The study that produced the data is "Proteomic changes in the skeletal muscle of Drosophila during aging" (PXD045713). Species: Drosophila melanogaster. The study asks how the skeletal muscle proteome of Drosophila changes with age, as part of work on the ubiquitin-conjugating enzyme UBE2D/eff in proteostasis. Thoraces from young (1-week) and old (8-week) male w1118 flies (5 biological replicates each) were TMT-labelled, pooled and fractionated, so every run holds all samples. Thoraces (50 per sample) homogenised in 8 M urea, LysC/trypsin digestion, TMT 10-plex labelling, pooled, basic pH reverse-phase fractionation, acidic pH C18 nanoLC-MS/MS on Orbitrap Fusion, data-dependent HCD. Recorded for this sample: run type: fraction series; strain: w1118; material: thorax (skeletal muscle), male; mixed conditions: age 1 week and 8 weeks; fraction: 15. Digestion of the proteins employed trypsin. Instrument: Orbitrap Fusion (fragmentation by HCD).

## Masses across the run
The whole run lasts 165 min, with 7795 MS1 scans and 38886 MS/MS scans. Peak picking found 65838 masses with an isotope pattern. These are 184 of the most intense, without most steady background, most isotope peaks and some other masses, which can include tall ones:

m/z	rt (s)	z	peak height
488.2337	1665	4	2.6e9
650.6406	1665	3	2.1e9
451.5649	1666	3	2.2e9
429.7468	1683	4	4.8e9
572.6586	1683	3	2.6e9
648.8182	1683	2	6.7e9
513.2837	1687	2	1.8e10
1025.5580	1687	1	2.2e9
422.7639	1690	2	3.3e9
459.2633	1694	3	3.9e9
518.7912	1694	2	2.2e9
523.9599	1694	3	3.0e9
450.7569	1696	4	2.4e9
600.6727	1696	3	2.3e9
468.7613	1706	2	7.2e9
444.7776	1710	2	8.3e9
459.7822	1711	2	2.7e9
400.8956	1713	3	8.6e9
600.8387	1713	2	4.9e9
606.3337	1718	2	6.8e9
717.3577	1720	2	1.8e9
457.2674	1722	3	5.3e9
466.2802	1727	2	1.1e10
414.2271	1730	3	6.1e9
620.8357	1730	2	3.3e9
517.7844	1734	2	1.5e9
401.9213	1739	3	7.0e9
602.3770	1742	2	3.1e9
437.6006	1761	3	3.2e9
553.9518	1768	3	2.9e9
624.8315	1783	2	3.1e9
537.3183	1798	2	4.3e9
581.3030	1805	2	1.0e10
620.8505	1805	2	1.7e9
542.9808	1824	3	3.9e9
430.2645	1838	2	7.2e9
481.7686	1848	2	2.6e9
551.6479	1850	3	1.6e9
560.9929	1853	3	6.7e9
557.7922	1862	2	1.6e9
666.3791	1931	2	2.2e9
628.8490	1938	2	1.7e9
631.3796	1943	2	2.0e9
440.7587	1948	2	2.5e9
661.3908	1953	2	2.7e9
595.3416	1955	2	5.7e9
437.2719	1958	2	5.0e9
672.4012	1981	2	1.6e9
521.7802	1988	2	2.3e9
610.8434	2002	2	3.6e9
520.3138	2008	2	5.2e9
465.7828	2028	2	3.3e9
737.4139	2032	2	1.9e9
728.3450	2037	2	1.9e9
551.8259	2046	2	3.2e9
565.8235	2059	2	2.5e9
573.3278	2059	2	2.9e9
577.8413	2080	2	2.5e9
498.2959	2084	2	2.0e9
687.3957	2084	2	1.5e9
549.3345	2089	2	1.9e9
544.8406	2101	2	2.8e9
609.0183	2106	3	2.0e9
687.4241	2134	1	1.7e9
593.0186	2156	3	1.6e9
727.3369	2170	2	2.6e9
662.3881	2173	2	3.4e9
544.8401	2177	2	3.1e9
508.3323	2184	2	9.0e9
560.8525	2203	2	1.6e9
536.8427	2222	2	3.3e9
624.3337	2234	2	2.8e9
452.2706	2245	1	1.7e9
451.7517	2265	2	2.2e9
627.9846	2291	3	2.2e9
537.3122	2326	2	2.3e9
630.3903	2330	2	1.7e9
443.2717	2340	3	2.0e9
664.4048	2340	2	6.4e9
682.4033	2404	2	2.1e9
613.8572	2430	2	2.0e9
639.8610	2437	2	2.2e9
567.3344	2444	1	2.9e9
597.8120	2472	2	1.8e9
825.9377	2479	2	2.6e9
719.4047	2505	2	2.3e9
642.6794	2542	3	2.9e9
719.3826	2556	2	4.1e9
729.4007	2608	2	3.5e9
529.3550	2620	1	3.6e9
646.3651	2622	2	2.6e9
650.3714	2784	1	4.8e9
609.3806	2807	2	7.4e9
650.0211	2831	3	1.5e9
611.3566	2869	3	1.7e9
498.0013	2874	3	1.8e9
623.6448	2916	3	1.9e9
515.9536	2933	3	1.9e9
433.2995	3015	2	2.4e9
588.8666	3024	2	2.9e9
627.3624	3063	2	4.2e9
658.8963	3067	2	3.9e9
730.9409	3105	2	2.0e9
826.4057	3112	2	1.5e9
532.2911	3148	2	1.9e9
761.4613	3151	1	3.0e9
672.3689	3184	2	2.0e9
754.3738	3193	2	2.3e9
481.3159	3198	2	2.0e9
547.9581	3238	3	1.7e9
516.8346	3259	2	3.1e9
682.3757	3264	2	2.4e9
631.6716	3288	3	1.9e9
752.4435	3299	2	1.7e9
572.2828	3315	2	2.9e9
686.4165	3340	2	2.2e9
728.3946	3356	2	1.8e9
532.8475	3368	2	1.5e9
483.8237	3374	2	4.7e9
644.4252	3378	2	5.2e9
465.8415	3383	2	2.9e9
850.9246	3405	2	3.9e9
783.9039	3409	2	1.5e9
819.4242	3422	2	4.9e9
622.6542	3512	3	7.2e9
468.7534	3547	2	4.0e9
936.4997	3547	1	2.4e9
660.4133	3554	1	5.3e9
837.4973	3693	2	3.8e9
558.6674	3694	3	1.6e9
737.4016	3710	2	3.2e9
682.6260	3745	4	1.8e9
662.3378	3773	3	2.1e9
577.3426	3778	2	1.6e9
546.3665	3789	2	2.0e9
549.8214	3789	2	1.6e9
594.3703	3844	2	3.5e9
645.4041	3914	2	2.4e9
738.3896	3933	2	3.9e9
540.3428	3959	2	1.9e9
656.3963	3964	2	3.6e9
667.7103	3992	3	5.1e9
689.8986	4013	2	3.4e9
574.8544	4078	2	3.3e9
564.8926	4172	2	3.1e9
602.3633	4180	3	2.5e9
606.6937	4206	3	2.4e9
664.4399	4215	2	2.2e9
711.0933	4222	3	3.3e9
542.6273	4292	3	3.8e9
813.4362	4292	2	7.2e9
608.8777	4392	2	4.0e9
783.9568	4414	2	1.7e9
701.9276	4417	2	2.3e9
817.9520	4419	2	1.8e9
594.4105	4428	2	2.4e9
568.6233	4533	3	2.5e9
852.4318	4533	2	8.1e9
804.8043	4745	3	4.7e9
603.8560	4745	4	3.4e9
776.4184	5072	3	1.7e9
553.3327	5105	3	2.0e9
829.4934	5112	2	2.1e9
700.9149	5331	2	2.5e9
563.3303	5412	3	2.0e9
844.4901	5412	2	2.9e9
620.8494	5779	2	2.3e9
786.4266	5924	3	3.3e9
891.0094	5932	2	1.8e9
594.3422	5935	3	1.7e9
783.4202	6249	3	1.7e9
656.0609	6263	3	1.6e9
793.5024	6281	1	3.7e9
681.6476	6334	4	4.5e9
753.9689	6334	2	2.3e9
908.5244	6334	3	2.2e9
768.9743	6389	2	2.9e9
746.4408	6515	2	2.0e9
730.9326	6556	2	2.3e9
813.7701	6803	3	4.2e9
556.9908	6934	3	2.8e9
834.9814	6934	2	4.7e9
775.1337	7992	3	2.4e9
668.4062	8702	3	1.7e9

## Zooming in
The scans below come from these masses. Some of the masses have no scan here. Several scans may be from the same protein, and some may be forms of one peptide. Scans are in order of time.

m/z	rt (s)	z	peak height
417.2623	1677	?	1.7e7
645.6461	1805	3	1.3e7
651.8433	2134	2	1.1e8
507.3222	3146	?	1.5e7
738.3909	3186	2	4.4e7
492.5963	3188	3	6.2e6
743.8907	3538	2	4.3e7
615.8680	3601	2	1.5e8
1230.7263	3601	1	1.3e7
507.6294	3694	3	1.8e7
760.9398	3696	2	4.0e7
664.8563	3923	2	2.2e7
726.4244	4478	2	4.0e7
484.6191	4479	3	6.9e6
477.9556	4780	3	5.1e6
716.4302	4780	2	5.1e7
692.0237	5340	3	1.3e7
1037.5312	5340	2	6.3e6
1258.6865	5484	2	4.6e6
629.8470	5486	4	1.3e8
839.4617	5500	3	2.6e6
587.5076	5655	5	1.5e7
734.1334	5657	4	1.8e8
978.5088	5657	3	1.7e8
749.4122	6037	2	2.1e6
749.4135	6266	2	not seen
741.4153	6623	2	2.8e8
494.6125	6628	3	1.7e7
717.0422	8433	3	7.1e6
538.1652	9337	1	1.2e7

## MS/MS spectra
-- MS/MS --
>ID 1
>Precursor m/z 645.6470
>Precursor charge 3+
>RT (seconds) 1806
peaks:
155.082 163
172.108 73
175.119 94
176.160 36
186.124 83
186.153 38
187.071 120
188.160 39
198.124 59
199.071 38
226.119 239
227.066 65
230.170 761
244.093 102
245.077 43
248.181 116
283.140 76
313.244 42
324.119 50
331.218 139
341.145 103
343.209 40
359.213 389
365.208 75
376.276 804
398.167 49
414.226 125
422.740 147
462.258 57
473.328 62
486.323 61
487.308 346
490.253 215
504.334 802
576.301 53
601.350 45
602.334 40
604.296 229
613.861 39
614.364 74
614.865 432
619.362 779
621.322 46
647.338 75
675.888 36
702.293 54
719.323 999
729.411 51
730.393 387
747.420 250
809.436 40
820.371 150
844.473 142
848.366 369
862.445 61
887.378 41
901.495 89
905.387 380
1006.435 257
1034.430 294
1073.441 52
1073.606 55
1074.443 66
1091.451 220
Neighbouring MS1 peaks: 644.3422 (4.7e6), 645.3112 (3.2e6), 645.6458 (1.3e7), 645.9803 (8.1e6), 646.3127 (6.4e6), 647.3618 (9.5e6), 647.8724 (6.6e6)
Peak identities:
155.082  internal GP
187.071  internal EG
198.124  internal PQ-CO
226.119  internal PQ
227.066  internal DE-H2O
230.170  cleaved tag
244.093  internal QD
245.077  internal DE
283.140  internal GPQ
331.218  a1
341.145  internal PQD
359.213  b1
365.208  y4-H2O²⁺
376.276  y1
398.167  internal GPQD
414.226  y5-NH3²⁺
422.740  y5²⁺
462.258  a2
486.323  y2-H2O
487.308  y2-NH3
490.253  b2
504.334  y2
576.301  a3
601.350  y3-H2O
602.334  y3-NH3
604.296  b3
619.362  y3
702.293  b4-NH3
719.323  b4
729.411  y4-H2O
730.393  y4-NH3
747.420  y4
820.371  a5
844.473  y5
848.366  b5
887.378  b6-H2O
901.495  y6
905.387  b6
1006.435  a7
1034.430  b7
1073.441  b8-H2O
1074.443  b8-H2O isotope
1091.451  b8
Candidates, best first:
#1 [TMT6plex]-EMNDEGEGPQDQK[TMT6plex] (almost certain, 99%)

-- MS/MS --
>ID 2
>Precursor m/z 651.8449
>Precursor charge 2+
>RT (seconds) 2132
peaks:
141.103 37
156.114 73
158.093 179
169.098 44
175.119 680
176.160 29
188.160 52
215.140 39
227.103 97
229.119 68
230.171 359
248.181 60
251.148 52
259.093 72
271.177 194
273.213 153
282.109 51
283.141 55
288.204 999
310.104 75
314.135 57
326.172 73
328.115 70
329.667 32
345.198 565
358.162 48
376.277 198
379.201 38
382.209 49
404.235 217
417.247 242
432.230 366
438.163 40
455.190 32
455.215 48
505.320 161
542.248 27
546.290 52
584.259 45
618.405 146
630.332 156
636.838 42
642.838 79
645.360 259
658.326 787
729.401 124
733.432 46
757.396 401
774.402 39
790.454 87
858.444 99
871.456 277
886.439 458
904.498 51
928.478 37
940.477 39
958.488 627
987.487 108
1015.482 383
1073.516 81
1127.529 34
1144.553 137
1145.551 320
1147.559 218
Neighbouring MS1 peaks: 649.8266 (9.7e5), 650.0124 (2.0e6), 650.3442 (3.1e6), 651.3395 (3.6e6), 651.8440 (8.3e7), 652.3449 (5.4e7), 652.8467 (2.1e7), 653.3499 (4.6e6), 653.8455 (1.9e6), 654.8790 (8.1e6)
Peak identities:
158.093  y1-NH3
175.119  y1
227.103  internal PE
229.119  internal EV
230.171  cleaved tag
259.093  internal EE
271.177  y2-NH3
288.204  y2
314.135  internal SPE
326.172  internal PEV
345.198  b1
358.162  internal EVE
404.235  a2
417.247  y3
432.230  b2
455.215  internal PEVE
546.290  y4
584.259  internal PEVEE
630.332  a4
642.838  precursor-H2O²⁺
645.360  y5
658.326  b4
729.401  a5
757.396  b5
774.402  y6
858.444  a6
871.456  y7
886.439  b6
940.477  y8-H2O
958.488  y8
987.487  a7
1015.482  b7
Candidates, best first:
#1 [TMT6plex]-DSPEVEELR (highly likely, 90%)

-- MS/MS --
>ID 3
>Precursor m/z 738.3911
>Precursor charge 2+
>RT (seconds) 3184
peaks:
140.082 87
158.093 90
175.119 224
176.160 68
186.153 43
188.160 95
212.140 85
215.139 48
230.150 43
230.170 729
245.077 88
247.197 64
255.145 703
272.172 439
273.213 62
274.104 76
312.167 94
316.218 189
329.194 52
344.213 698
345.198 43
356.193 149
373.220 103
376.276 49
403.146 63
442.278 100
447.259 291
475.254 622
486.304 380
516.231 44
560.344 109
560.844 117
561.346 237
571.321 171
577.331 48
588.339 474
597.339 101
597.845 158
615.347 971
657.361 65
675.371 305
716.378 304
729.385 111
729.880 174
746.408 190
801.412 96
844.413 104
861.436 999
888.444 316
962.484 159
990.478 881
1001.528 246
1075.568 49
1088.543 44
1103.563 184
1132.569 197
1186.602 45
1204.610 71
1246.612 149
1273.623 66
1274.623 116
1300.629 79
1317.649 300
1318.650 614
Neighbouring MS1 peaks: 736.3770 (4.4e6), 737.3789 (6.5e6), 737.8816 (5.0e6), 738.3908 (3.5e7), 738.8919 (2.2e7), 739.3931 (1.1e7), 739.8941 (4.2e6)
Peak identities:
158.093  y1-NH3
175.119  y1
215.139  internal IT
230.170  cleaved tag
245.077  internal DE
255.145  y2-NH3
272.172  y2
274.104  internal SAD
316.218  a1
344.213  b1
356.193  y3-NH3
373.220  y3
403.146  internal SADE
447.259  a2
475.254  b2
486.304  y4
560.344  a3
588.339  b3
597.339  y5-H2O
615.347  y5
657.361  b4-H2O
675.371  b4
729.385  precursor-H2O²⁺
729.880  precursor-NH3²⁺
746.408  b5
801.412  y7
844.413  b6-NH3
861.436  b6
888.444  y8
962.484  a7
990.478  b7
1001.528  y9
1075.568  a8
1103.563  b8
1132.569  y10
1186.602  b9-H2O
1204.610  b9
Candidates, best first:
#1 [TMT6plex]-NMLSADEITPR (almost certain, 99%)

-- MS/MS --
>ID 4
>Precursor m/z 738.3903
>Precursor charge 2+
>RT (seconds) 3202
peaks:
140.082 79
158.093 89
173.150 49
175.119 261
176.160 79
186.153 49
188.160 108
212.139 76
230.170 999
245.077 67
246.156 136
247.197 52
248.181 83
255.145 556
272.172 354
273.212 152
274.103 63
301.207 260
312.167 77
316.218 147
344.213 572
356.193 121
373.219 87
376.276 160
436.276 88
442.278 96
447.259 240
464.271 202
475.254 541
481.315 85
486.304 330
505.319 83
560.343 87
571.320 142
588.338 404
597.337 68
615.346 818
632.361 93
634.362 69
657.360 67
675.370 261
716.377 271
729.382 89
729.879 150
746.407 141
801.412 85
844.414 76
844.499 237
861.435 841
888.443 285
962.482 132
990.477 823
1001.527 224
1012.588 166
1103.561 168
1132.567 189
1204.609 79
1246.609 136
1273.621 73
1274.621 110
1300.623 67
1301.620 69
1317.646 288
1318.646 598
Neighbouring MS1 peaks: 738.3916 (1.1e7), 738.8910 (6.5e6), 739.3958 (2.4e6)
The same precursor as scan 3 and at about the same time. Recurring here: that scan's y2, y3, y4, y5, y7, y8, y9 and y10.
Peak identities:
158.093  y1-NH3
175.119  y1
230.170  cleaved tag
245.077  internal DE
255.145  y2-NH3
272.172  y2
274.103  internal SAD
316.218  a1
344.213  b1
356.193  y3-NH3
373.219  y3
447.259  a2
475.254  b2
486.304  y4
560.343  a3
588.338  b3
597.337  y5-H2O
615.346  y5
657.360  b4-H2O
675.370  b4
729.382  precursor-H2O²⁺
729.879  precursor-NH3²⁺
746.407  b5
801.412  y7
844.414  b6-NH3
861.435  b6
888.443  y8
962.482  a7
990.477  b7
1001.527  y9
1103.561  b8
1132.567  y10
1204.609  b9
Candidates, best first:
#1 [TMT6plex]-NMLSADEITPR (almost certain, 99%)

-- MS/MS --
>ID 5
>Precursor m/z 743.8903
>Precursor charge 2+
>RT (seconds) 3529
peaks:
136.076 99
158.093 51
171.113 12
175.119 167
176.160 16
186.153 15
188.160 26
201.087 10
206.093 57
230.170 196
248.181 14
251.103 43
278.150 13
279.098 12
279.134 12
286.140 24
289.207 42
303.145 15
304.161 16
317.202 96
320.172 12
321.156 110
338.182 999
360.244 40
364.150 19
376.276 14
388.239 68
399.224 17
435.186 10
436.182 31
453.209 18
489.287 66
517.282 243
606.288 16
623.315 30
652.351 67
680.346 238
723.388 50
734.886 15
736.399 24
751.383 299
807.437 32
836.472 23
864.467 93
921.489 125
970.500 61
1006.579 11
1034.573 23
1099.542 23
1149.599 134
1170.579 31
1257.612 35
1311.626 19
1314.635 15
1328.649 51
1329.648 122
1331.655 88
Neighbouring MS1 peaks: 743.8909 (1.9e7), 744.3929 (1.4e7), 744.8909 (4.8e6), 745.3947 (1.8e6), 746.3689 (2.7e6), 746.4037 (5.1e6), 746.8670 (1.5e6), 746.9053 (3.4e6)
Peak identities:
136.076  Imm-Y
158.093  y1-NH3
171.113  internal LG
175.119  y1
201.087  internal AE
230.170  cleaved tag
251.103  internal DY-CO
279.098  internal DY
286.140  internal GLD
289.207  a1
317.202  b1
320.172  y2-H2O
321.156  y2-NH3
338.182  y2
360.244  a2
364.150  internal AEY
388.239  b2
399.224  internal LGLD
435.186  internal AEYA
436.182  y3-NH3
453.209  y3
489.287  a3
517.282  b3
606.288  y5-NH3
623.315  y5
652.351  a4
680.346  b4
723.388  a5
734.886  precursor-H2O²⁺
736.399  y6
751.383  b5
807.437  y7
836.472  a6
864.467  b6
921.489  b7
970.500  y8
1006.579  a8
1034.573  b8
1099.542  y9
1149.599  b9
1170.579  y10
Candidates, best first:
#1 [TMT6plex]-SAEYALGLDYR (almost certain, 99%)

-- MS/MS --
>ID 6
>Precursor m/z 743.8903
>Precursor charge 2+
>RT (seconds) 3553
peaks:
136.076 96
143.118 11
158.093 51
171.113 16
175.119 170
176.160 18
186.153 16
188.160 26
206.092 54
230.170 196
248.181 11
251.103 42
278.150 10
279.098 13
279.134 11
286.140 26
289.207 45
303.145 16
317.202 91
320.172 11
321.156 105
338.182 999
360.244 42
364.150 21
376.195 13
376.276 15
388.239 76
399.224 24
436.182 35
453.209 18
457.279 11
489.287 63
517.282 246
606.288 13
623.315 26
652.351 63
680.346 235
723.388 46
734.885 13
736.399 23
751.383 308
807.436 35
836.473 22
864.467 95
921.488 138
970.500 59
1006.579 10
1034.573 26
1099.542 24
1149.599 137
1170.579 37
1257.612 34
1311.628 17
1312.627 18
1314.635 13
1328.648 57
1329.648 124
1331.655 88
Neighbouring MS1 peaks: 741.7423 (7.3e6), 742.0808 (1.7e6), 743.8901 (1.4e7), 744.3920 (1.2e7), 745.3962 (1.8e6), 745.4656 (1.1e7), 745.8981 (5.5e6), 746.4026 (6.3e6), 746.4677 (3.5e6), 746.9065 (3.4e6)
The same precursor as scan 5 and at about the same time. Recurring here: that scan's y2, y3, y5, y6, y7, y8, y9 and y10.
Peak identities:
136.076  Imm-Y
143.118  internal LG-CO
158.093  y1-NH3
171.113  internal LG
175.119  y1
230.170  cleaved tag
251.103  internal DY-CO
279.098  internal DY
286.140  internal GLD
289.207  a1
317.202  b1
320.172  y2-H2O
321.156  y2-NH3
338.182  y2
360.244  a2
364.150  internal AEY
388.239  b2
399.224  internal LGLD
436.182  y3-NH3
453.209  y3
489.287  a3
517.282  b3
606.288  y5-NH3
623.315  y5
652.351  a4
680.346  b4
723.388  a5
734.885  precursor-H2O²⁺
736.399  y6
751.383  b5
807.436  y7
836.473  a6
864.467  b6
921.488  b7
970.500  y8
1006.579  a8
1034.573  b8
1099.542  y9
1149.599  b9
1170.579  y10
Candidates, best first:
#1 [TMT6plex]-SAEYALGLDYR (almost certain, 99%)

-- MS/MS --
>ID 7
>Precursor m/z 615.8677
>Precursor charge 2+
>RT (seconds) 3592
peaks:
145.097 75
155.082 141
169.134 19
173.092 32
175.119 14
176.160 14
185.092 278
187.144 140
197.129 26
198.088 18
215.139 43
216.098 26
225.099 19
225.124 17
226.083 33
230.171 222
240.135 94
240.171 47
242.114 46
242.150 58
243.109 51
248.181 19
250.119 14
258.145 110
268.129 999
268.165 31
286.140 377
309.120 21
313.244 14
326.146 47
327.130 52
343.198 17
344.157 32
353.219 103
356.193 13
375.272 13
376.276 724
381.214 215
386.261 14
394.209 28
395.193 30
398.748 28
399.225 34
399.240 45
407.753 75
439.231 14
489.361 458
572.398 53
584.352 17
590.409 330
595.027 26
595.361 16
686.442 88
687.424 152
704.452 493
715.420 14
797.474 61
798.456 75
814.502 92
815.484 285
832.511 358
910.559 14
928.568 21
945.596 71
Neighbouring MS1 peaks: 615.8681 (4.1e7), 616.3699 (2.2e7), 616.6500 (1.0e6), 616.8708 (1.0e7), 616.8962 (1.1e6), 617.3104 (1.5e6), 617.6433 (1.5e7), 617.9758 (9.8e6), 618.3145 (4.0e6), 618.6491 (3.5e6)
Peak identities:
145.097  internal AT-CO
155.082  internal AT-H2O
173.092  internal AT
185.092  b2
187.144  internal TI-CO
197.129  internal TI-H2O
198.088  internal NT-H2O
215.139  internal TI
216.098  internal NT
230.171  cleaved tag
242.150  internal IQ
243.109  internal QN
258.145  a3
268.129  b3-H2O
286.140  b3
326.146  internal QNT-H2O
343.198  internal TIQ
344.157  internal QNT
356.193  internal IQN
376.276  y1
381.214  b4-H2O
399.225  b4
407.753  y5-H2O²⁺
489.361  y2
572.398  y3-H2O
590.409  y3
686.442  y4-H2O
687.424  y4-NH3
704.452  y4
814.502  y5-H2O
815.484  y5-NH3
832.511  y5
928.568  y6-NH3
945.596  y6
Candidates, best first:
#1 [Acetyl]-AATIQNTLK[TMT6plex] (almost certain, 99%)

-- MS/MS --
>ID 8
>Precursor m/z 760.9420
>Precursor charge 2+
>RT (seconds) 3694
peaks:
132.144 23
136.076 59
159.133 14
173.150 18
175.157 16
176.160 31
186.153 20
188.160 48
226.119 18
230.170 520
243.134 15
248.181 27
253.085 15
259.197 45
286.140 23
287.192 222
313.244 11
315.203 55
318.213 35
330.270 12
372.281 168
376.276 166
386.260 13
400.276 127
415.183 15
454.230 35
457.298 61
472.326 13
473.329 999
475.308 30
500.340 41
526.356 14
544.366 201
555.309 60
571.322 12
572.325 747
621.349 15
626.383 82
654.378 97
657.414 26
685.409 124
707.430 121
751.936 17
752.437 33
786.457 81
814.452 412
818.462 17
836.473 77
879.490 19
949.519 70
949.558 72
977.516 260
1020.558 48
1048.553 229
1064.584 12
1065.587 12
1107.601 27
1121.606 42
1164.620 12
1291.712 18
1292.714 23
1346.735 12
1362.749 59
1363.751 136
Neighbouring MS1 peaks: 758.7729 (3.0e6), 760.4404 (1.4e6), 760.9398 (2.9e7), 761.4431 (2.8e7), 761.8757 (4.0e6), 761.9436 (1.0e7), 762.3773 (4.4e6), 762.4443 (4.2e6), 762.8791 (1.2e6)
Peak identities:
136.076  Imm-Y
230.170  cleaved tag
243.134  internal IE
259.197  a1
286.140  internal IGD
287.192  b1
372.281  a2
376.276  y1
400.276  b2
415.183  internal GDIE
457.298  b3
473.329  y2
526.356  y3-H2O
544.366  y3
572.325  b4
657.414  a5
685.409  b5
707.430  y4
751.936  precursor-H2O²⁺
786.457  a6
814.452  b6
818.462  y5-H2O
836.473  y5
949.519  a7
949.558  y6
977.516  b7
1020.558  a8
1048.553  b8
1064.584  y7
1065.587  y7 isotope
1121.606  y8
Candidates, best first:
#1 [TMT6plex]-GIGDIEYAPK[TMT6plex] (almost certain, 99%)

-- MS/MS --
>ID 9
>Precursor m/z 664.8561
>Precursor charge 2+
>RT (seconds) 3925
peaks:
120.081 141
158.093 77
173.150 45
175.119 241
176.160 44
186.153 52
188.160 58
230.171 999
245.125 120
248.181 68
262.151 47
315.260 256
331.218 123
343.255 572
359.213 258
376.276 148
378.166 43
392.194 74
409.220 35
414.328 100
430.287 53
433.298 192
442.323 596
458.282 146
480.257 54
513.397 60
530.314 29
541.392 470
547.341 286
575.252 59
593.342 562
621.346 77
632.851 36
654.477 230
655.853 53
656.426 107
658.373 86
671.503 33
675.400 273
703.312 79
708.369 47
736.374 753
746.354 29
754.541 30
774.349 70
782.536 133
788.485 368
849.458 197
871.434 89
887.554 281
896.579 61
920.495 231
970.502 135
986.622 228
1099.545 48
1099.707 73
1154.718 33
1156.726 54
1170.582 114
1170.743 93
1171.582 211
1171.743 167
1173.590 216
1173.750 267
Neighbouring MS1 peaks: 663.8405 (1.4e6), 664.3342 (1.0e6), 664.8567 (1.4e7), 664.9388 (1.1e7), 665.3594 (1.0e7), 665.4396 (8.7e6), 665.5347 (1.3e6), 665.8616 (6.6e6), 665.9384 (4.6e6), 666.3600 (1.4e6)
Peak identities:
120.081  Imm-F
158.093  y1-NH3
175.119  y1
230.171  cleaved tag
245.125  y2-NH3
262.151  y2
331.218  a1
359.213  b1
378.166  internal VYD
392.194  y3-NH3
409.220  y3
430.287  a2
458.282  b2
480.257  y4
593.342  y5
621.346  b3
655.853  precursor-H2O²⁺
708.369  y6
736.374  b4
849.458  b5
871.434  y7
920.495  b6
970.502  y8
Candidates, best first:
#1 [TMT6plex]-EVYDIAFSR (almost certain, 99%)

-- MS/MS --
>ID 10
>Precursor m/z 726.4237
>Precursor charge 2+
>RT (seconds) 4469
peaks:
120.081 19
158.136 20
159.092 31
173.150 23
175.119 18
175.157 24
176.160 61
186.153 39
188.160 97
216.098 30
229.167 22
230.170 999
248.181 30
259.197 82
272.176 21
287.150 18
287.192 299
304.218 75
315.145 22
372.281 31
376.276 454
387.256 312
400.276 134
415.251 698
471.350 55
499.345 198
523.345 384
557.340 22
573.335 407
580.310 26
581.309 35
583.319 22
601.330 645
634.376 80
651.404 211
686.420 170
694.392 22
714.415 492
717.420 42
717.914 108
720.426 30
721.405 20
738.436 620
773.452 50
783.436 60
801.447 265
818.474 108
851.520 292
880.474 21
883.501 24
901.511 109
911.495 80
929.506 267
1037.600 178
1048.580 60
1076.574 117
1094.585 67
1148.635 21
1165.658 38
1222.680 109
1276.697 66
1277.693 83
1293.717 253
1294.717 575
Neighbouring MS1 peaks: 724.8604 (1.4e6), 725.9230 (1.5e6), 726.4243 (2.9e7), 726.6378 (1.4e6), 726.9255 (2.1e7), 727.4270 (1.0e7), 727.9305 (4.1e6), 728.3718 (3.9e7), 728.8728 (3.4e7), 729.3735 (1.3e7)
Peak identities:
120.081  Imm-F
159.092  Imm-W
216.098  internal SQ
230.170  cleaved tag
259.197  a1
287.150  internal QW-CO
287.192  b1
315.145  internal QW
376.276  y1
387.256  a2
415.251  b2
523.345  y2
573.335  a3
583.319  b3-H2O
601.330  b3
634.376  y3-NH3
651.404  y3
686.420  a4
714.415  b4
717.420  precursor-H2O²⁺
717.914  precursor-NH3²⁺
720.426  y4-H2O
721.405  y4-NH3
738.436  y4
773.452  a5
783.436  b5-H2O
801.447  b5
851.520  y5
901.511  a6
911.495  b6-H2O
929.506  b6
1037.600  y6
1048.580  a7
1076.574  b7
1148.635  y7-NH3
1165.658  y7
Candidates, best first:
#1 [TMT6plex]-GQWLSQFK[TMT6plex] (almost certain, 99%)

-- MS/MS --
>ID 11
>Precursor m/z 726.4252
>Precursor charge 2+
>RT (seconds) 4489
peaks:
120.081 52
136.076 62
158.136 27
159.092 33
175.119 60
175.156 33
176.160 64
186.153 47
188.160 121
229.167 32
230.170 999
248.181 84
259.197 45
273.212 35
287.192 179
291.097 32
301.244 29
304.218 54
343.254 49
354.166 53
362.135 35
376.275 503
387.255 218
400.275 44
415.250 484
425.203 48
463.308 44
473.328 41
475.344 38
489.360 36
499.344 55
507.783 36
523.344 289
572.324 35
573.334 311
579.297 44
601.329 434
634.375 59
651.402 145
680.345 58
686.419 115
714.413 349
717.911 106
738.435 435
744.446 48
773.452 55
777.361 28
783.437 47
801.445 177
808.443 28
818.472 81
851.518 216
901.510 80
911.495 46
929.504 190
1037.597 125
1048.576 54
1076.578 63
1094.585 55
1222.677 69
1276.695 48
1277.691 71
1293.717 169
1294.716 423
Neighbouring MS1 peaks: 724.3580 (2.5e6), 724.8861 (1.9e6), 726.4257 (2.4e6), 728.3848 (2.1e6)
Same precursor as scan 10 and at about the same time. The peaks in common include that scan's b6, b7, y1, y2, y3, y4, y5 and y6.
Peak identities:
120.081  Imm-F
159.092  Imm-W
230.170  cleaved tag
259.197  a1
287.192  b1
376.275  y1
387.255  a2
415.250  b2
523.344  y2
573.334  a3
601.329  b3
634.375  y3-NH3
651.402  y3
686.419  a4
714.413  b4
717.911  precursor-NH3²⁺
738.435  y4
773.452  a5
783.437  b5-H2O
801.445  b5
851.518  y5
901.510  a6
911.495  b6-H2O
929.504  b6
1037.597  y6
1048.576  a7
1076.578  b7
Candidates, best first:
#1 [TMT6plex]-GQWLSQFK[TMT6plex] (almost certain, 99%)

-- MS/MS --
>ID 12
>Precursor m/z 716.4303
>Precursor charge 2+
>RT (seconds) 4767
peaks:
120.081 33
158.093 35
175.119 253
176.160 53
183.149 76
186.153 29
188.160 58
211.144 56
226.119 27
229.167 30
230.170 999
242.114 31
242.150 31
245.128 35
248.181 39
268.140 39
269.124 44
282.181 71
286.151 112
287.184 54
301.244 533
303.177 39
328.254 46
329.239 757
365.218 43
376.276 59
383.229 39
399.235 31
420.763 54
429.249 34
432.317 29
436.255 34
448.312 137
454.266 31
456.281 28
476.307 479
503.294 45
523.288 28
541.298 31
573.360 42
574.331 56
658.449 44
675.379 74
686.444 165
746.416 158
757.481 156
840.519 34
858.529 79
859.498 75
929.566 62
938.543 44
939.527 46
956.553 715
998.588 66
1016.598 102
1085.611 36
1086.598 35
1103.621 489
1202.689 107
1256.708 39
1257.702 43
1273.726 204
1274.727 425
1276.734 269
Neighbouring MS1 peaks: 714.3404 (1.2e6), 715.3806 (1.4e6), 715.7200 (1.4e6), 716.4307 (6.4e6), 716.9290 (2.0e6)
Peak identities:
120.081  Imm-F
158.093  y1-NH3
175.119  y1
183.149  internal PI-CO
211.144  internal PI
230.170  cleaved tag
242.150  internal LQ
245.128  internal FP
282.181  internal PIA
286.151  y2-NH3
301.244  a1
303.177  y2
329.239  b1
383.229  internal PIAT
399.235  y3-NH3
429.249  internal FPIA
448.312  a2
454.266  internal PIATA
476.307  b2
503.294  y4
541.298  internal PIATAS
573.360  b3
574.331  y5
658.449  a4
675.379  y6
686.444  b4
746.416  y7
757.481  b5
840.519  b6-H2O
858.529  b6
859.498  y8
929.566  b7
938.543  y9-H2O
939.527  y9-NH3
956.553  y9
998.588  b8-H2O
1016.598  b8
1085.611  y10-H2O
1086.598  y10-NH3
1103.621  y10
Candidates, best first:
#1 [TMT6plex]-VFPIATASLQR (almost certain, 99%)

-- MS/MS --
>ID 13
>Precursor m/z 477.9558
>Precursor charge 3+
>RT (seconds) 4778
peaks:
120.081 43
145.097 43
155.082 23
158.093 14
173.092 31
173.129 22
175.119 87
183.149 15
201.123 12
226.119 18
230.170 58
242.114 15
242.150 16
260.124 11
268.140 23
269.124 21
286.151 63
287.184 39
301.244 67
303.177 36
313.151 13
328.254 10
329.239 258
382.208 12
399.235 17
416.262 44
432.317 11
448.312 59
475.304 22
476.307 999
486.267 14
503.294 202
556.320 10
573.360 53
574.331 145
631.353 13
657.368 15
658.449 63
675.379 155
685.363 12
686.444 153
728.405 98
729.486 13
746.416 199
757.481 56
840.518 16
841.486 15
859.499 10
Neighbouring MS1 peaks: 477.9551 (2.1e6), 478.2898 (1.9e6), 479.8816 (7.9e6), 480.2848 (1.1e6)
Same neutral mass as scan 12, in a different charge state and at about the same time. Shared peaks include that scan's b5, y1, y2, y4, y5, y6, y7 and y8.
Peak identities:
120.081  Imm-F
145.097  internal AT-CO
155.082  internal AT-H2O
158.093  y1-NH3
173.092  internal AT
173.129  internal SL-CO
175.119  y1
201.123  internal SL
230.170  cleaved tag
242.114  internal TAS-H2O
242.150  internal LQ
260.124  internal TAS
286.151  y2-NH3
301.244  a1
303.177  y2
329.239  b1
399.235  y3-NH3
416.262  y3
448.312  a2
476.307  b2
486.267  y4-NH3
503.294  y4
556.320  y5-H2O
573.360  b3
574.331  y5
657.368  y6-H2O
658.449  a4
675.379  y6
686.444  b4
728.405  y7-H2O
729.486  a5
746.416  y7
757.481  b5
840.518  b6-H2O
841.486  y8-H2O
859.499  y8
Candidates, best first:
#1 [TMT6plex]-VFPIATASLQR (almost certain, 99%)

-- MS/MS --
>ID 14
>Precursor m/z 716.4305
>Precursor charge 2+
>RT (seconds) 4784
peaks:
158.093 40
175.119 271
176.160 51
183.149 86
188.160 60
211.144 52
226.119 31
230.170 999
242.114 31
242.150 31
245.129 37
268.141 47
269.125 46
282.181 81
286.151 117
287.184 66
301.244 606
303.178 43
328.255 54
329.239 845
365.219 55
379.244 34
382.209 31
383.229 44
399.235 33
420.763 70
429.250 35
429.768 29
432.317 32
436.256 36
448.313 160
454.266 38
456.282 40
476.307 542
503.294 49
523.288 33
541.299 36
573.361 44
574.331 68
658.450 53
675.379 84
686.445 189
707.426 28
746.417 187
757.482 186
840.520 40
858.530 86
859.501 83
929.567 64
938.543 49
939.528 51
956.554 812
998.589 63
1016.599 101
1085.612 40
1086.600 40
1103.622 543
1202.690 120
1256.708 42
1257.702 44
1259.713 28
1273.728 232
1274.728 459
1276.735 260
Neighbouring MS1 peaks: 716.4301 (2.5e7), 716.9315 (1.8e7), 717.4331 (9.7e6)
The same precursor as scan 12 and at about the same time. The peaks in common include that scan's y2, y4, y5, y6, y7, y8, y9 and y10.
Peak identities:
158.093  y1-NH3
175.119  y1
183.149  internal PI-CO
211.144  internal PI
230.170  cleaved tag
242.150  internal LQ
245.129  internal FP
282.181  internal PIA
286.151  y2-NH3
301.244  a1
303.178  y2
329.239  b1
383.229  internal PIAT
399.235  y3-NH3
429.250  internal FPIA
448.313  a2
454.266  internal PIATA
476.307  b2
503.294  y4
541.299  internal PIATAS
573.361  b3
574.331  y5
658.450  a4
675.379  y6
686.445  b4
707.426  precursor-H2O²⁺
746.417  y7
757.482  b5
840.520  b6-H2O
858.530  b6
859.501  y8
929.567  b7
938.543  y9-H2O
939.528  y9-NH3
956.554  y9
998.589  b8-H2O
1016.599  b8
1085.612  y10-H2O
1086.600  y10-NH3
1103.622  y10
Candidates, best first:
#1 [TMT6plex]-VFPIATASLQR (almost certain, 99%)

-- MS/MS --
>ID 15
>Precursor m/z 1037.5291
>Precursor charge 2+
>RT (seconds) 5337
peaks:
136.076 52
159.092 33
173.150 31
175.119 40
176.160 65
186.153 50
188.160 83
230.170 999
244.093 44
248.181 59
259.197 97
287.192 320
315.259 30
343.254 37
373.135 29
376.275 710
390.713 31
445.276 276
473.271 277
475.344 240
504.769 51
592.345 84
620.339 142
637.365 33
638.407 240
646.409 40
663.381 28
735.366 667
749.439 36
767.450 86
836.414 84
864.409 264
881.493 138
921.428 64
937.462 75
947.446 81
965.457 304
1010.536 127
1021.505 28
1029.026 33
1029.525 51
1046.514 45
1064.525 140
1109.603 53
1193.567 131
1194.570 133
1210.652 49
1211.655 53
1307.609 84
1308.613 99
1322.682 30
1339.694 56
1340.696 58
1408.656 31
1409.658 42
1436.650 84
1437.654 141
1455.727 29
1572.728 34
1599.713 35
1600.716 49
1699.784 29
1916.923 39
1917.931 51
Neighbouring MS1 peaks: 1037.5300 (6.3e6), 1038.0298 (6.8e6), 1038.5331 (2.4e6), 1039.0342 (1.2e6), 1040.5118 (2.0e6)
Peak identities:
136.076  Imm-Y
159.092  Imm-W
230.170  cleaved tag
244.093  internal EN
259.197  a1
287.192  b1
373.135  internal ENE
376.275  y1
445.276  a2
473.271  b2
475.344  y2
592.345  a3
620.339  b3
638.407  y3
735.366  b4
749.439  y4-H2O
767.450  y4
836.414  a5
864.409  b5
881.493  y5
937.462  a6
947.446  b6-H2O
965.457  b6
1010.536  y6
1029.026  precursor-NH3²⁺
1029.525  precursor-NH3²⁺ isotope
1046.514  b7-H2O
1064.525  b7
1109.603  y7
1193.567  b8
1194.570  b8 isotope
1210.652  y8
1211.655  y8 isotope
1307.609  b9
1308.613  b9 isotope
1339.694  y9
1340.696  y9 isotope
1408.656  a10
1409.658  a10 isotope
1436.650  b10
1437.654  b10 isotope
1599.713  b11
1600.716  b11 isotope
Candidates, best first:
#1 [TMT6plex]-GWFDETVENEYVK[TMT6plex] (almost certain, 99%)

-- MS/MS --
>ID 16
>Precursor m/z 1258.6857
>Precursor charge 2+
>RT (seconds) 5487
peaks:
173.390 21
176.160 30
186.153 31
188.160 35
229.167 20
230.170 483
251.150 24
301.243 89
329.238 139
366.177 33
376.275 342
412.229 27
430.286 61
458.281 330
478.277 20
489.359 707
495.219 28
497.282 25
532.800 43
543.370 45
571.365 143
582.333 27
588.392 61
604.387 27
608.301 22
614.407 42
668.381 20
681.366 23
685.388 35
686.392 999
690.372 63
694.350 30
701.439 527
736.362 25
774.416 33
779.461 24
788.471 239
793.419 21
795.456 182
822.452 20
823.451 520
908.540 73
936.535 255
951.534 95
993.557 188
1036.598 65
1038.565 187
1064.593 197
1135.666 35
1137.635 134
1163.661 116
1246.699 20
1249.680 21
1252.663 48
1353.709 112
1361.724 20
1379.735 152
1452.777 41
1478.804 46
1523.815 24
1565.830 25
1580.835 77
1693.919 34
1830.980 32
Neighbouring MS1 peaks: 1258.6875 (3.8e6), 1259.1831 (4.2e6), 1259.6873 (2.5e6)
Peak identities:
230.170  cleaved tag
251.150  internal HL
301.243  a1
329.238  b1
366.177  internal LDH
376.275  y1
430.286  a2
458.281  b2
489.359  y2
495.219  internal ELDH
543.370  a3
571.365  b3
582.333  b9²⁺
604.387  y3
668.381  b4-H2O
681.366  b11-H2O²⁺
686.392  b4
690.372  b11²⁺
701.439  y4
774.416  b13-H2O²⁺
788.471  y5
795.456  a5
823.451  b5
908.540  a6
936.535  b6
951.534  y6
993.557  b7
1036.598  a8
1038.565  y7
1064.593  b8
1135.666  a9
1137.635  y8
1163.661  b9
1246.699  b10-H2O
1249.680  precursor-H2O²⁺
1252.663  y9
1353.709  y10
1361.724  b11-H2O
1379.735  b11
1452.777  y11
1478.804  b12
1523.815  y12
1565.830  b13
1580.835  y13
1693.919  y14
1830.980  y15
Candidates, best first:
#1 [TMT6plex]-VELDHLGAVTDVSYSPDLK[TMT6plex] (almost certain, 99%)

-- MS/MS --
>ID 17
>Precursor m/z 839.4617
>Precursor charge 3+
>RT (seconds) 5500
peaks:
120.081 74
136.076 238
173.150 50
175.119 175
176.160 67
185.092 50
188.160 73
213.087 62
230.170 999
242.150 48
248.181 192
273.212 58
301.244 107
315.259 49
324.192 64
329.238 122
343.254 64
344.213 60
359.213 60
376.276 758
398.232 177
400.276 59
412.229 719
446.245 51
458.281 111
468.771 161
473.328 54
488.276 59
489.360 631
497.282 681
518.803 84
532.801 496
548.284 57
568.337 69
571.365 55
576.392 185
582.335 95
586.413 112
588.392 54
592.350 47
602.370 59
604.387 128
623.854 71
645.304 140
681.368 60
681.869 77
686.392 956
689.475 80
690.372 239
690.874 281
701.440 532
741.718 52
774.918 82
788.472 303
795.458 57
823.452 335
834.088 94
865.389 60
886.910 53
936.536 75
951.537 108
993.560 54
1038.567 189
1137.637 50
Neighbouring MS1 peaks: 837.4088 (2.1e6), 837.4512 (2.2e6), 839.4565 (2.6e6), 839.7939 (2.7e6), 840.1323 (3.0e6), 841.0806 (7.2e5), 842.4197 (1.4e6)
The same neutral mass as scan 16, in a different charge state and at about the same time. The peaks in common include that scan's y1, y2, y3, y4, y5, y6, y7 and y8.
Peak identities:
136.076  Imm-Y
185.092  internal SP
213.087  internal PD
230.170  cleaved tag
242.150  internal LGA
301.244  a1
329.238  b1
376.276  y1
412.229  b5²⁺
458.281  b2
468.771  b6²⁺
488.276  b7-H2O²⁺
489.360  y2
497.282  b7²⁺
532.801  b8²⁺
571.365  b3
582.335  b9²⁺
604.387  y3
623.854  b10-H2O²⁺
681.368  b11-H2O²⁺
681.869  b11-H2O²⁺ isotope
686.392  b4
690.372  b11²⁺
690.874  b11²⁺ isotope
701.440  y4
788.472  y5
795.458  a5
823.452  b5
936.536  b6
951.537  y6
993.560  b7
1038.567  y7
1137.637  y8
Candidates, best first:
#1 [TMT6plex]-VELDHLGAVTDVSYSPDLK[TMT6plex] (almost certain, 99%)

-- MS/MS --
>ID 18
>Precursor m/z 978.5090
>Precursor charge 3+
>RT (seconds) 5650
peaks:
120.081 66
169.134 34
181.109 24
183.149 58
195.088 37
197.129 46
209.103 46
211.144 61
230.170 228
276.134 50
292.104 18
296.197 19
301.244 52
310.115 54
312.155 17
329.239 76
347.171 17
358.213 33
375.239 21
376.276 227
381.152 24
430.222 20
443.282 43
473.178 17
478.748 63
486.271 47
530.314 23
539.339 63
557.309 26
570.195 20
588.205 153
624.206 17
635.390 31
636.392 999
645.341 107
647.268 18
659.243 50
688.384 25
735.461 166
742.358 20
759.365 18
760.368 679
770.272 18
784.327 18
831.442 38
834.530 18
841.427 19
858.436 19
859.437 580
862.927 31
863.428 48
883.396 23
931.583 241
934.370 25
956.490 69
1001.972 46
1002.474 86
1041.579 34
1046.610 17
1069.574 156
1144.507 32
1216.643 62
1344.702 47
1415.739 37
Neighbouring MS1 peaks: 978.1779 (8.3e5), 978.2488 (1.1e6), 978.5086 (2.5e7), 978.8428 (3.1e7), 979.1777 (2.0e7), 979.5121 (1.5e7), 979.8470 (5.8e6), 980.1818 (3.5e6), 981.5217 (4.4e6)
Peak identities:
120.081  Imm-F
169.134  internal VP-CO
181.109  internal AH-CO
183.149  internal PI-CO
195.088  internal HG
197.129  internal VP
209.103  internal AH
211.144  internal PI
230.170  cleaved tag
276.134  internal FQ
296.197  internal PVV
301.244  a1
310.115  internal HGD
312.155  internal DVP
329.239  b1
347.171  internal FQA
358.213  internal PIF
376.276  y1
381.152  internal AHGD
443.282  b2
473.178  internal HGDY
486.271  internal PIFQ
530.314  b3
539.339  y2
557.309  internal PIFQA
636.392  y3
645.341  b4
735.461  y4
742.358  b5-H2O
760.368  b5
831.442  a6
834.530  y5
841.427  b6-H2O
859.437  b6
862.927  b14²⁺
863.428  b14²⁺ isotope
931.583  y6
956.490  b7
1001.972  b16²⁺
1002.474  b16²⁺ isotope
1041.579  a8
1046.610  y7
1069.574  b8
1216.643  b9
1344.702  b10
1415.739  b11
Candidates, best first:
#1 [TMT6plex]-VNSDDVPIFQAHGDYDPVVPYK[TMT6plex] (almost certain, 99%)

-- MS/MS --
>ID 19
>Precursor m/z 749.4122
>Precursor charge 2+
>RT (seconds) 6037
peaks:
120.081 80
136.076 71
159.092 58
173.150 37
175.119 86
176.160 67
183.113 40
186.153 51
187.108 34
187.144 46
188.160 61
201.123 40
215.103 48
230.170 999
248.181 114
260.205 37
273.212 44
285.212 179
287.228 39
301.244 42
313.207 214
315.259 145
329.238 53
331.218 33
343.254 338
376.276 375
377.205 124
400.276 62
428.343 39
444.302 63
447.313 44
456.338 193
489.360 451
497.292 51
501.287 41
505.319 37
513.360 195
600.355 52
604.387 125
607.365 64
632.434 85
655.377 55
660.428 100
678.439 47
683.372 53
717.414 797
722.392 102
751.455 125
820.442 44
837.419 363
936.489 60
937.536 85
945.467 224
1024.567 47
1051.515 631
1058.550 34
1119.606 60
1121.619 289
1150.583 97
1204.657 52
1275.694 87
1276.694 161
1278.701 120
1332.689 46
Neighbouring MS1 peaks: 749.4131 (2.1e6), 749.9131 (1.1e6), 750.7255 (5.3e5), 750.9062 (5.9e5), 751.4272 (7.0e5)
Peak identities:
120.081  Imm-F
159.092  Imm-W
230.170  cleaved tag
376.276  y1
377.205  b1
489.360  y2
497.292  b3-CH4SO
604.387  y3
683.372  b4-CH4SO
717.414  precursor-CH4SO²⁺
751.455  y4
937.536  y5
945.467  b6-CH4SO
1024.567  y6
1058.550  b7-CH4SO
1121.619  y7
Candidates, best first:
#1 [TMT6plex]-M[Oxidation]PSWFDLK[TMT6plex] (almost certain, 99%)

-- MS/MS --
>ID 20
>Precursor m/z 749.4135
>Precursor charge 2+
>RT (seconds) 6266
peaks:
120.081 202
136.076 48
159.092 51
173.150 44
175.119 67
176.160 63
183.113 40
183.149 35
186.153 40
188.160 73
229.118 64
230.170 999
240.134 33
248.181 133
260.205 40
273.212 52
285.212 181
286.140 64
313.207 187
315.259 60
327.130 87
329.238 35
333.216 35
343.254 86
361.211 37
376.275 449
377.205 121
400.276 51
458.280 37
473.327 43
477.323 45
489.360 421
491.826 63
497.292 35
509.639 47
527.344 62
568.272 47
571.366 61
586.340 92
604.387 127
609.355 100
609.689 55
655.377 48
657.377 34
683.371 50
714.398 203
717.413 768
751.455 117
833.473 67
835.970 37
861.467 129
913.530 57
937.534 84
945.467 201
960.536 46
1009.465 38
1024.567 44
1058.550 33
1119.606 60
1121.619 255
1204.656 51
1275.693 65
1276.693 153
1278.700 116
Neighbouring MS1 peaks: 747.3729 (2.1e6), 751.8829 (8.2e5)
Same precursor as scan 19, but 4 min later. Shared peaks include that scan's b1, y1, y2, y3, y4, y5, y6 and y7.
Peak identities:
120.081  Imm-F
159.092  Imm-W
230.170  cleaved tag
376.275  y1
377.205  b1
489.360  y2
497.292  b3-CH4SO
604.387  y3
683.371  b4-CH4SO
717.413  precursor-CH4SO²⁺
751.455  y4
937.534  y5
945.467  b6-CH4SO
1009.465  b6
1024.567  y6
1058.550  b7-CH4SO
1121.619  y7
Candidates, best first:
#1 [TMT6plex]-M[Oxidation]PSWFDLK[TMT6plex] (almost certain, 99%)

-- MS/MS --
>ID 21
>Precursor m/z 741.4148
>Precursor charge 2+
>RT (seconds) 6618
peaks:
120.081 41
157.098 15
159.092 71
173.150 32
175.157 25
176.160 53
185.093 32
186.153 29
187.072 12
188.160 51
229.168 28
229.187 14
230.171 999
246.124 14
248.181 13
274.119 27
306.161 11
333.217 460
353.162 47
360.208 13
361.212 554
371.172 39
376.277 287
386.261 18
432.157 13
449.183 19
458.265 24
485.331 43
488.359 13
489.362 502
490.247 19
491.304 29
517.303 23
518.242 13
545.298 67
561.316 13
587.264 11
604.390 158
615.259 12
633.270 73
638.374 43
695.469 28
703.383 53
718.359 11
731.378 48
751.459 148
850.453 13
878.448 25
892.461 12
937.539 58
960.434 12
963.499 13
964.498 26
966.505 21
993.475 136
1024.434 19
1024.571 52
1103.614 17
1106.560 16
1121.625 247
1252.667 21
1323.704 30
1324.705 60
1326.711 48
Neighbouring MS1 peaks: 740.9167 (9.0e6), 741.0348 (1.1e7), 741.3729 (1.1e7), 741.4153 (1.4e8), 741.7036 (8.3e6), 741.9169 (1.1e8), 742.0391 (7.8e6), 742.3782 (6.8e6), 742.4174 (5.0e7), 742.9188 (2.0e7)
Compared with scan 19, this peptide measures about 15.99 Da lighter. The peaks in common include scan 19's y1, y2, y3, y4, y5, y6 and y7. Shifted by that mass: scan 19's b1 to 361.212.
Peak identities:
120.081  Imm-F
157.098  internal PS-CO
159.092  Imm-W
185.093  internal PS
230.171  cleaved tag
246.124  internal SW-CO
274.119  internal SW
333.217  a1
353.162  internal PSW-H2O
361.212  b1
371.172  internal PSW
376.277  y1
449.183  internal WFD
458.265  b2
489.362  y2
517.303  a3
518.242  internal PSWF
545.298  b3
561.316  y7²⁺
604.390  y3
633.270  internal PSWFD
703.383  a4
731.378  b4
751.459  y4
850.453  a5
878.448  b5
937.539  y5
993.475  b6
1024.571  y6
1103.614  y7-H2O
1106.560  b7
1121.625  y7
Candidates, best first:
#1 [TMT6plex]-MPSWFDLK[TMT6plex] (almost certain, 99%)

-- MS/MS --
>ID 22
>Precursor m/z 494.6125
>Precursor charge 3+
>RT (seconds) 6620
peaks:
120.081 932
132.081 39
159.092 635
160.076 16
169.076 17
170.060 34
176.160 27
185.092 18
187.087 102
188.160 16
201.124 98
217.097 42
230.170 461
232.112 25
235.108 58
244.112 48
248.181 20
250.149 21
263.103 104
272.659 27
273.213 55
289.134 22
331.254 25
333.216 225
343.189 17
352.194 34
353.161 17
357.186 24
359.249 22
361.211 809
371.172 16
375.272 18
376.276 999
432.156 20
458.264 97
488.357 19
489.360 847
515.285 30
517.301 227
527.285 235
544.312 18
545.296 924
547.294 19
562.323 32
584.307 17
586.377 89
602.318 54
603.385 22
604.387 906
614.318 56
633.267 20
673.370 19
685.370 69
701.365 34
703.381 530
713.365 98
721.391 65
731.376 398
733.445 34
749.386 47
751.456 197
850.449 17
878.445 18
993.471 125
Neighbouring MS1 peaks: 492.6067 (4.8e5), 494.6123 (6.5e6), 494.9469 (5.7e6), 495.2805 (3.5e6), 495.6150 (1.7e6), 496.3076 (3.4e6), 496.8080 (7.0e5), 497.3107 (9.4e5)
The same neutral mass as scan 21, in a different charge state and at about the same time. Recurring here: that scan's b3, b4, b5, b6, y1, y2, y3 and y4.
Peak identities:
120.081  Imm-F
159.092  Imm-W
185.092  internal PS
230.170  cleaved tag
235.108  internal FD-CO
263.103  internal FD
333.216  a1
353.161  internal PSW-H2O
359.249  y1-NH3
361.211  b1
371.172  internal PSW
376.276  y1
458.264  b2
489.360  y2
517.301  a3
527.285  b3-H2O
545.296  b3
586.377  y3-H2O
604.387  y3
633.267  internal PSWFD
703.381  a4
713.365  b4-H2O
731.376  b4
733.445  y4-H2O
751.456  y4
850.449  a5
878.445  b5
993.471  b6
Candidates, best first:
#1 [TMT6plex]-MPSWFDLK[TMT6plex] (almost certain, 99%)

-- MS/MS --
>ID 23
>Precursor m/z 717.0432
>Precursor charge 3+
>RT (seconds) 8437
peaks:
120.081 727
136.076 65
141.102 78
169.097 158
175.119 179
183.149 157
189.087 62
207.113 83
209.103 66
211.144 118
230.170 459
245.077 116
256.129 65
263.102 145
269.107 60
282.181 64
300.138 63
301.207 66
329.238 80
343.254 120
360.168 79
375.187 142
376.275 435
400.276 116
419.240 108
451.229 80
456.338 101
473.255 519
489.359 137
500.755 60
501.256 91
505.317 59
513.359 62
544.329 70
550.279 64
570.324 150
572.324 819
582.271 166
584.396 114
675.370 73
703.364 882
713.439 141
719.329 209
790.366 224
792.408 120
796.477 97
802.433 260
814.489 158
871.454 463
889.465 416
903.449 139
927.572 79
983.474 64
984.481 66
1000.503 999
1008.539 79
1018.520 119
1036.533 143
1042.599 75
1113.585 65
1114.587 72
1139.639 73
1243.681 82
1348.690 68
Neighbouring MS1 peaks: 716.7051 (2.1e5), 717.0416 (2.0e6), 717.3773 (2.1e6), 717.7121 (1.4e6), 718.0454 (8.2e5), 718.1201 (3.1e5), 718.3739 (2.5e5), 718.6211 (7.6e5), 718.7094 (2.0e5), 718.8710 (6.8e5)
Peak identities:
120.081  Imm-F
175.119  y1
183.149  internal LP-CO
209.103  internal AH
211.144  internal LP
230.170  cleaved tag
269.107  internal HM
282.181  internal PLA
301.207  b1
360.168  y5²⁺
419.240  internal PLAH
451.229  y3
473.255  b3
500.755  y8²⁺
544.329  a4
550.279  internal PLAHM
572.324  b4
582.271  y4
675.370  a5
703.364  b5
719.329  y5
790.366  y6
802.433  b6
871.454  b7-H2O
889.465  b7
903.449  y7
983.474  y8-NH3
984.481  y8-NH3 isotope
1000.503  y8
1008.539  a8
1018.520  b8-H2O
1036.533  b8
1113.585  y9
1114.587  y9 isotope
Candidates, best first:
#1 [TMT6plex]-AGDVMVSFLPLAHMFER (almost certain, 99%)

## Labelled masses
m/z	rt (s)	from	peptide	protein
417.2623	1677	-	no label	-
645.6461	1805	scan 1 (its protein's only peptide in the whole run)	[TMT6plex]-EMNDEGEGPQDQK[TMT6plex]	HnRNP-K (rests on one peptide)
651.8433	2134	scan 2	[TMT6plex]-DSPEVEELR	hoe1
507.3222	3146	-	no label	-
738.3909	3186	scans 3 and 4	[TMT6plex]-NMLSADEITPR	Spn88Ea
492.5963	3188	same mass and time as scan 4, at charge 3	[TMT6plex]-NMLSADEITPR	Spn88Ea
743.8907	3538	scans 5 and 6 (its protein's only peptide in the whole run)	[TMT6plex]-SAEYALGLDYR	Ugt49B1 (rests on one peptide)
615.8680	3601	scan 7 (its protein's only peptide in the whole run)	[Acetyl]-AATIQNTLK[TMT6plex]	5-formyltetrahydrofolate cyclo-ligase (H9XQB1) (rests on one peptide)
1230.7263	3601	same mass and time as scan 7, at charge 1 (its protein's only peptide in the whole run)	[Acetyl]-AATIQNTLK[TMT6plex]	5-formyltetrahydrofolate cyclo-ligase (H9XQB1) (rests on one peptide)
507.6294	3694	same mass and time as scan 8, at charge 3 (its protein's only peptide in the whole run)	[TMT6plex]-GIGDIEYAPK[TMT6plex]	Cpr67B (rests on one peptide)
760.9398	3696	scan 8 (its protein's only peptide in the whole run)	[TMT6plex]-GIGDIEYAPK[TMT6plex]	Cpr67B (rests on one peptide)
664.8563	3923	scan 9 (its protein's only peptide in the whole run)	[TMT6plex]-EVYDIAFSR	wap (rests on one peptide)
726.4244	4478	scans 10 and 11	[TMT6plex]-GQWLSQFK[TMT6plex]	Spn88Ea
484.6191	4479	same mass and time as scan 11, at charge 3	[TMT6plex]-GQWLSQFK[TMT6plex]	Spn88Ea
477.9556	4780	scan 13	[TMT6plex]-VFPIATASLQR	hoe1
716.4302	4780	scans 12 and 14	[TMT6plex]-VFPIATASLQR	hoe1
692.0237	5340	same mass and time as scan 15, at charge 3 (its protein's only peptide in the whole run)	[TMT6plex]-GWFDETVENEYVK[TMT6plex]	Bckdha (rests on one peptide)
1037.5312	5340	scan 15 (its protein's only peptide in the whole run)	[TMT6plex]-GWFDETVENEYVK[TMT6plex]	Bckdha (rests on one peptide)
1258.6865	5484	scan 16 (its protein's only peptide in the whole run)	[TMT6plex]-VELDHLGAVTDVSYSPDLK[TMT6plex]	flr (rests on one peptide)
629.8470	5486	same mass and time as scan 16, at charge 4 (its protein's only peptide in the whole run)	[TMT6plex]-VELDHLGAVTDVSYSPDLK[TMT6plex]	flr (rests on one peptide)
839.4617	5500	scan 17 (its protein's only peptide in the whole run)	[TMT6plex]-VELDHLGAVTDVSYSPDLK[TMT6plex]	flr (rests on one peptide)
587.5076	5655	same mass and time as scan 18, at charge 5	[TMT6plex]-VNSDDVPIFQAHGDYDPVVPYK[TMT6plex]	palmitoyl-protein hydrolase (C0PV64)
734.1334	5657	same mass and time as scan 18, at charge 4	[TMT6plex]-VNSDDVPIFQAHGDYDPVVPYK[TMT6plex]	palmitoyl-protein hydrolase (C0PV64)
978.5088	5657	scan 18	[TMT6plex]-VNSDDVPIFQAHGDYDPVVPYK[TMT6plex]	palmitoyl-protein hydrolase (C0PV64)
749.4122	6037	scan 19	[TMT6plex]-M[Oxidation]PSWFDLK[TMT6plex]	palmitoyl-protein hydrolase (C0PV64)
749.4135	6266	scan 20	[TMT6plex]-M[Oxidation]PSWFDLK[TMT6plex]	palmitoyl-protein hydrolase (C0PV64)
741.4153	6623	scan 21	[TMT6plex]-MPSWFDLK[TMT6plex]	palmitoyl-protein hydrolase (C0PV64)
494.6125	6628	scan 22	[TMT6plex]-MPSWFDLK[TMT6plex]	palmitoyl-protein hydrolase (C0PV64)
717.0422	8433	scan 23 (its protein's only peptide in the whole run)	[TMT6plex]-AGDVMVSFLPLAHMFER	ACSL1 (rests on one peptide)
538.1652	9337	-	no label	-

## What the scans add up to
- Scans 2, 12, 13 and 14: 2 peptides of RE09889p (hoe1, Q8IGX6). These scans cover residues 211-221 and 552-560 of its 846 residues.
- Scans 3, 4, 10 and 11: 2 peptides of Serine protease inhibitor 88Ea (Spn88Ea, Q9VFC2). These scans cover residues 179-189 and 202-209 of its 427 residues.
- Scans 18, 19, 20, 21 and 22: 2 peptides of palmitoyl-protein hydrolase (CG18815-RA, C0PV64). These scans cover residues 62-69 and 150-171 of its 279 residues.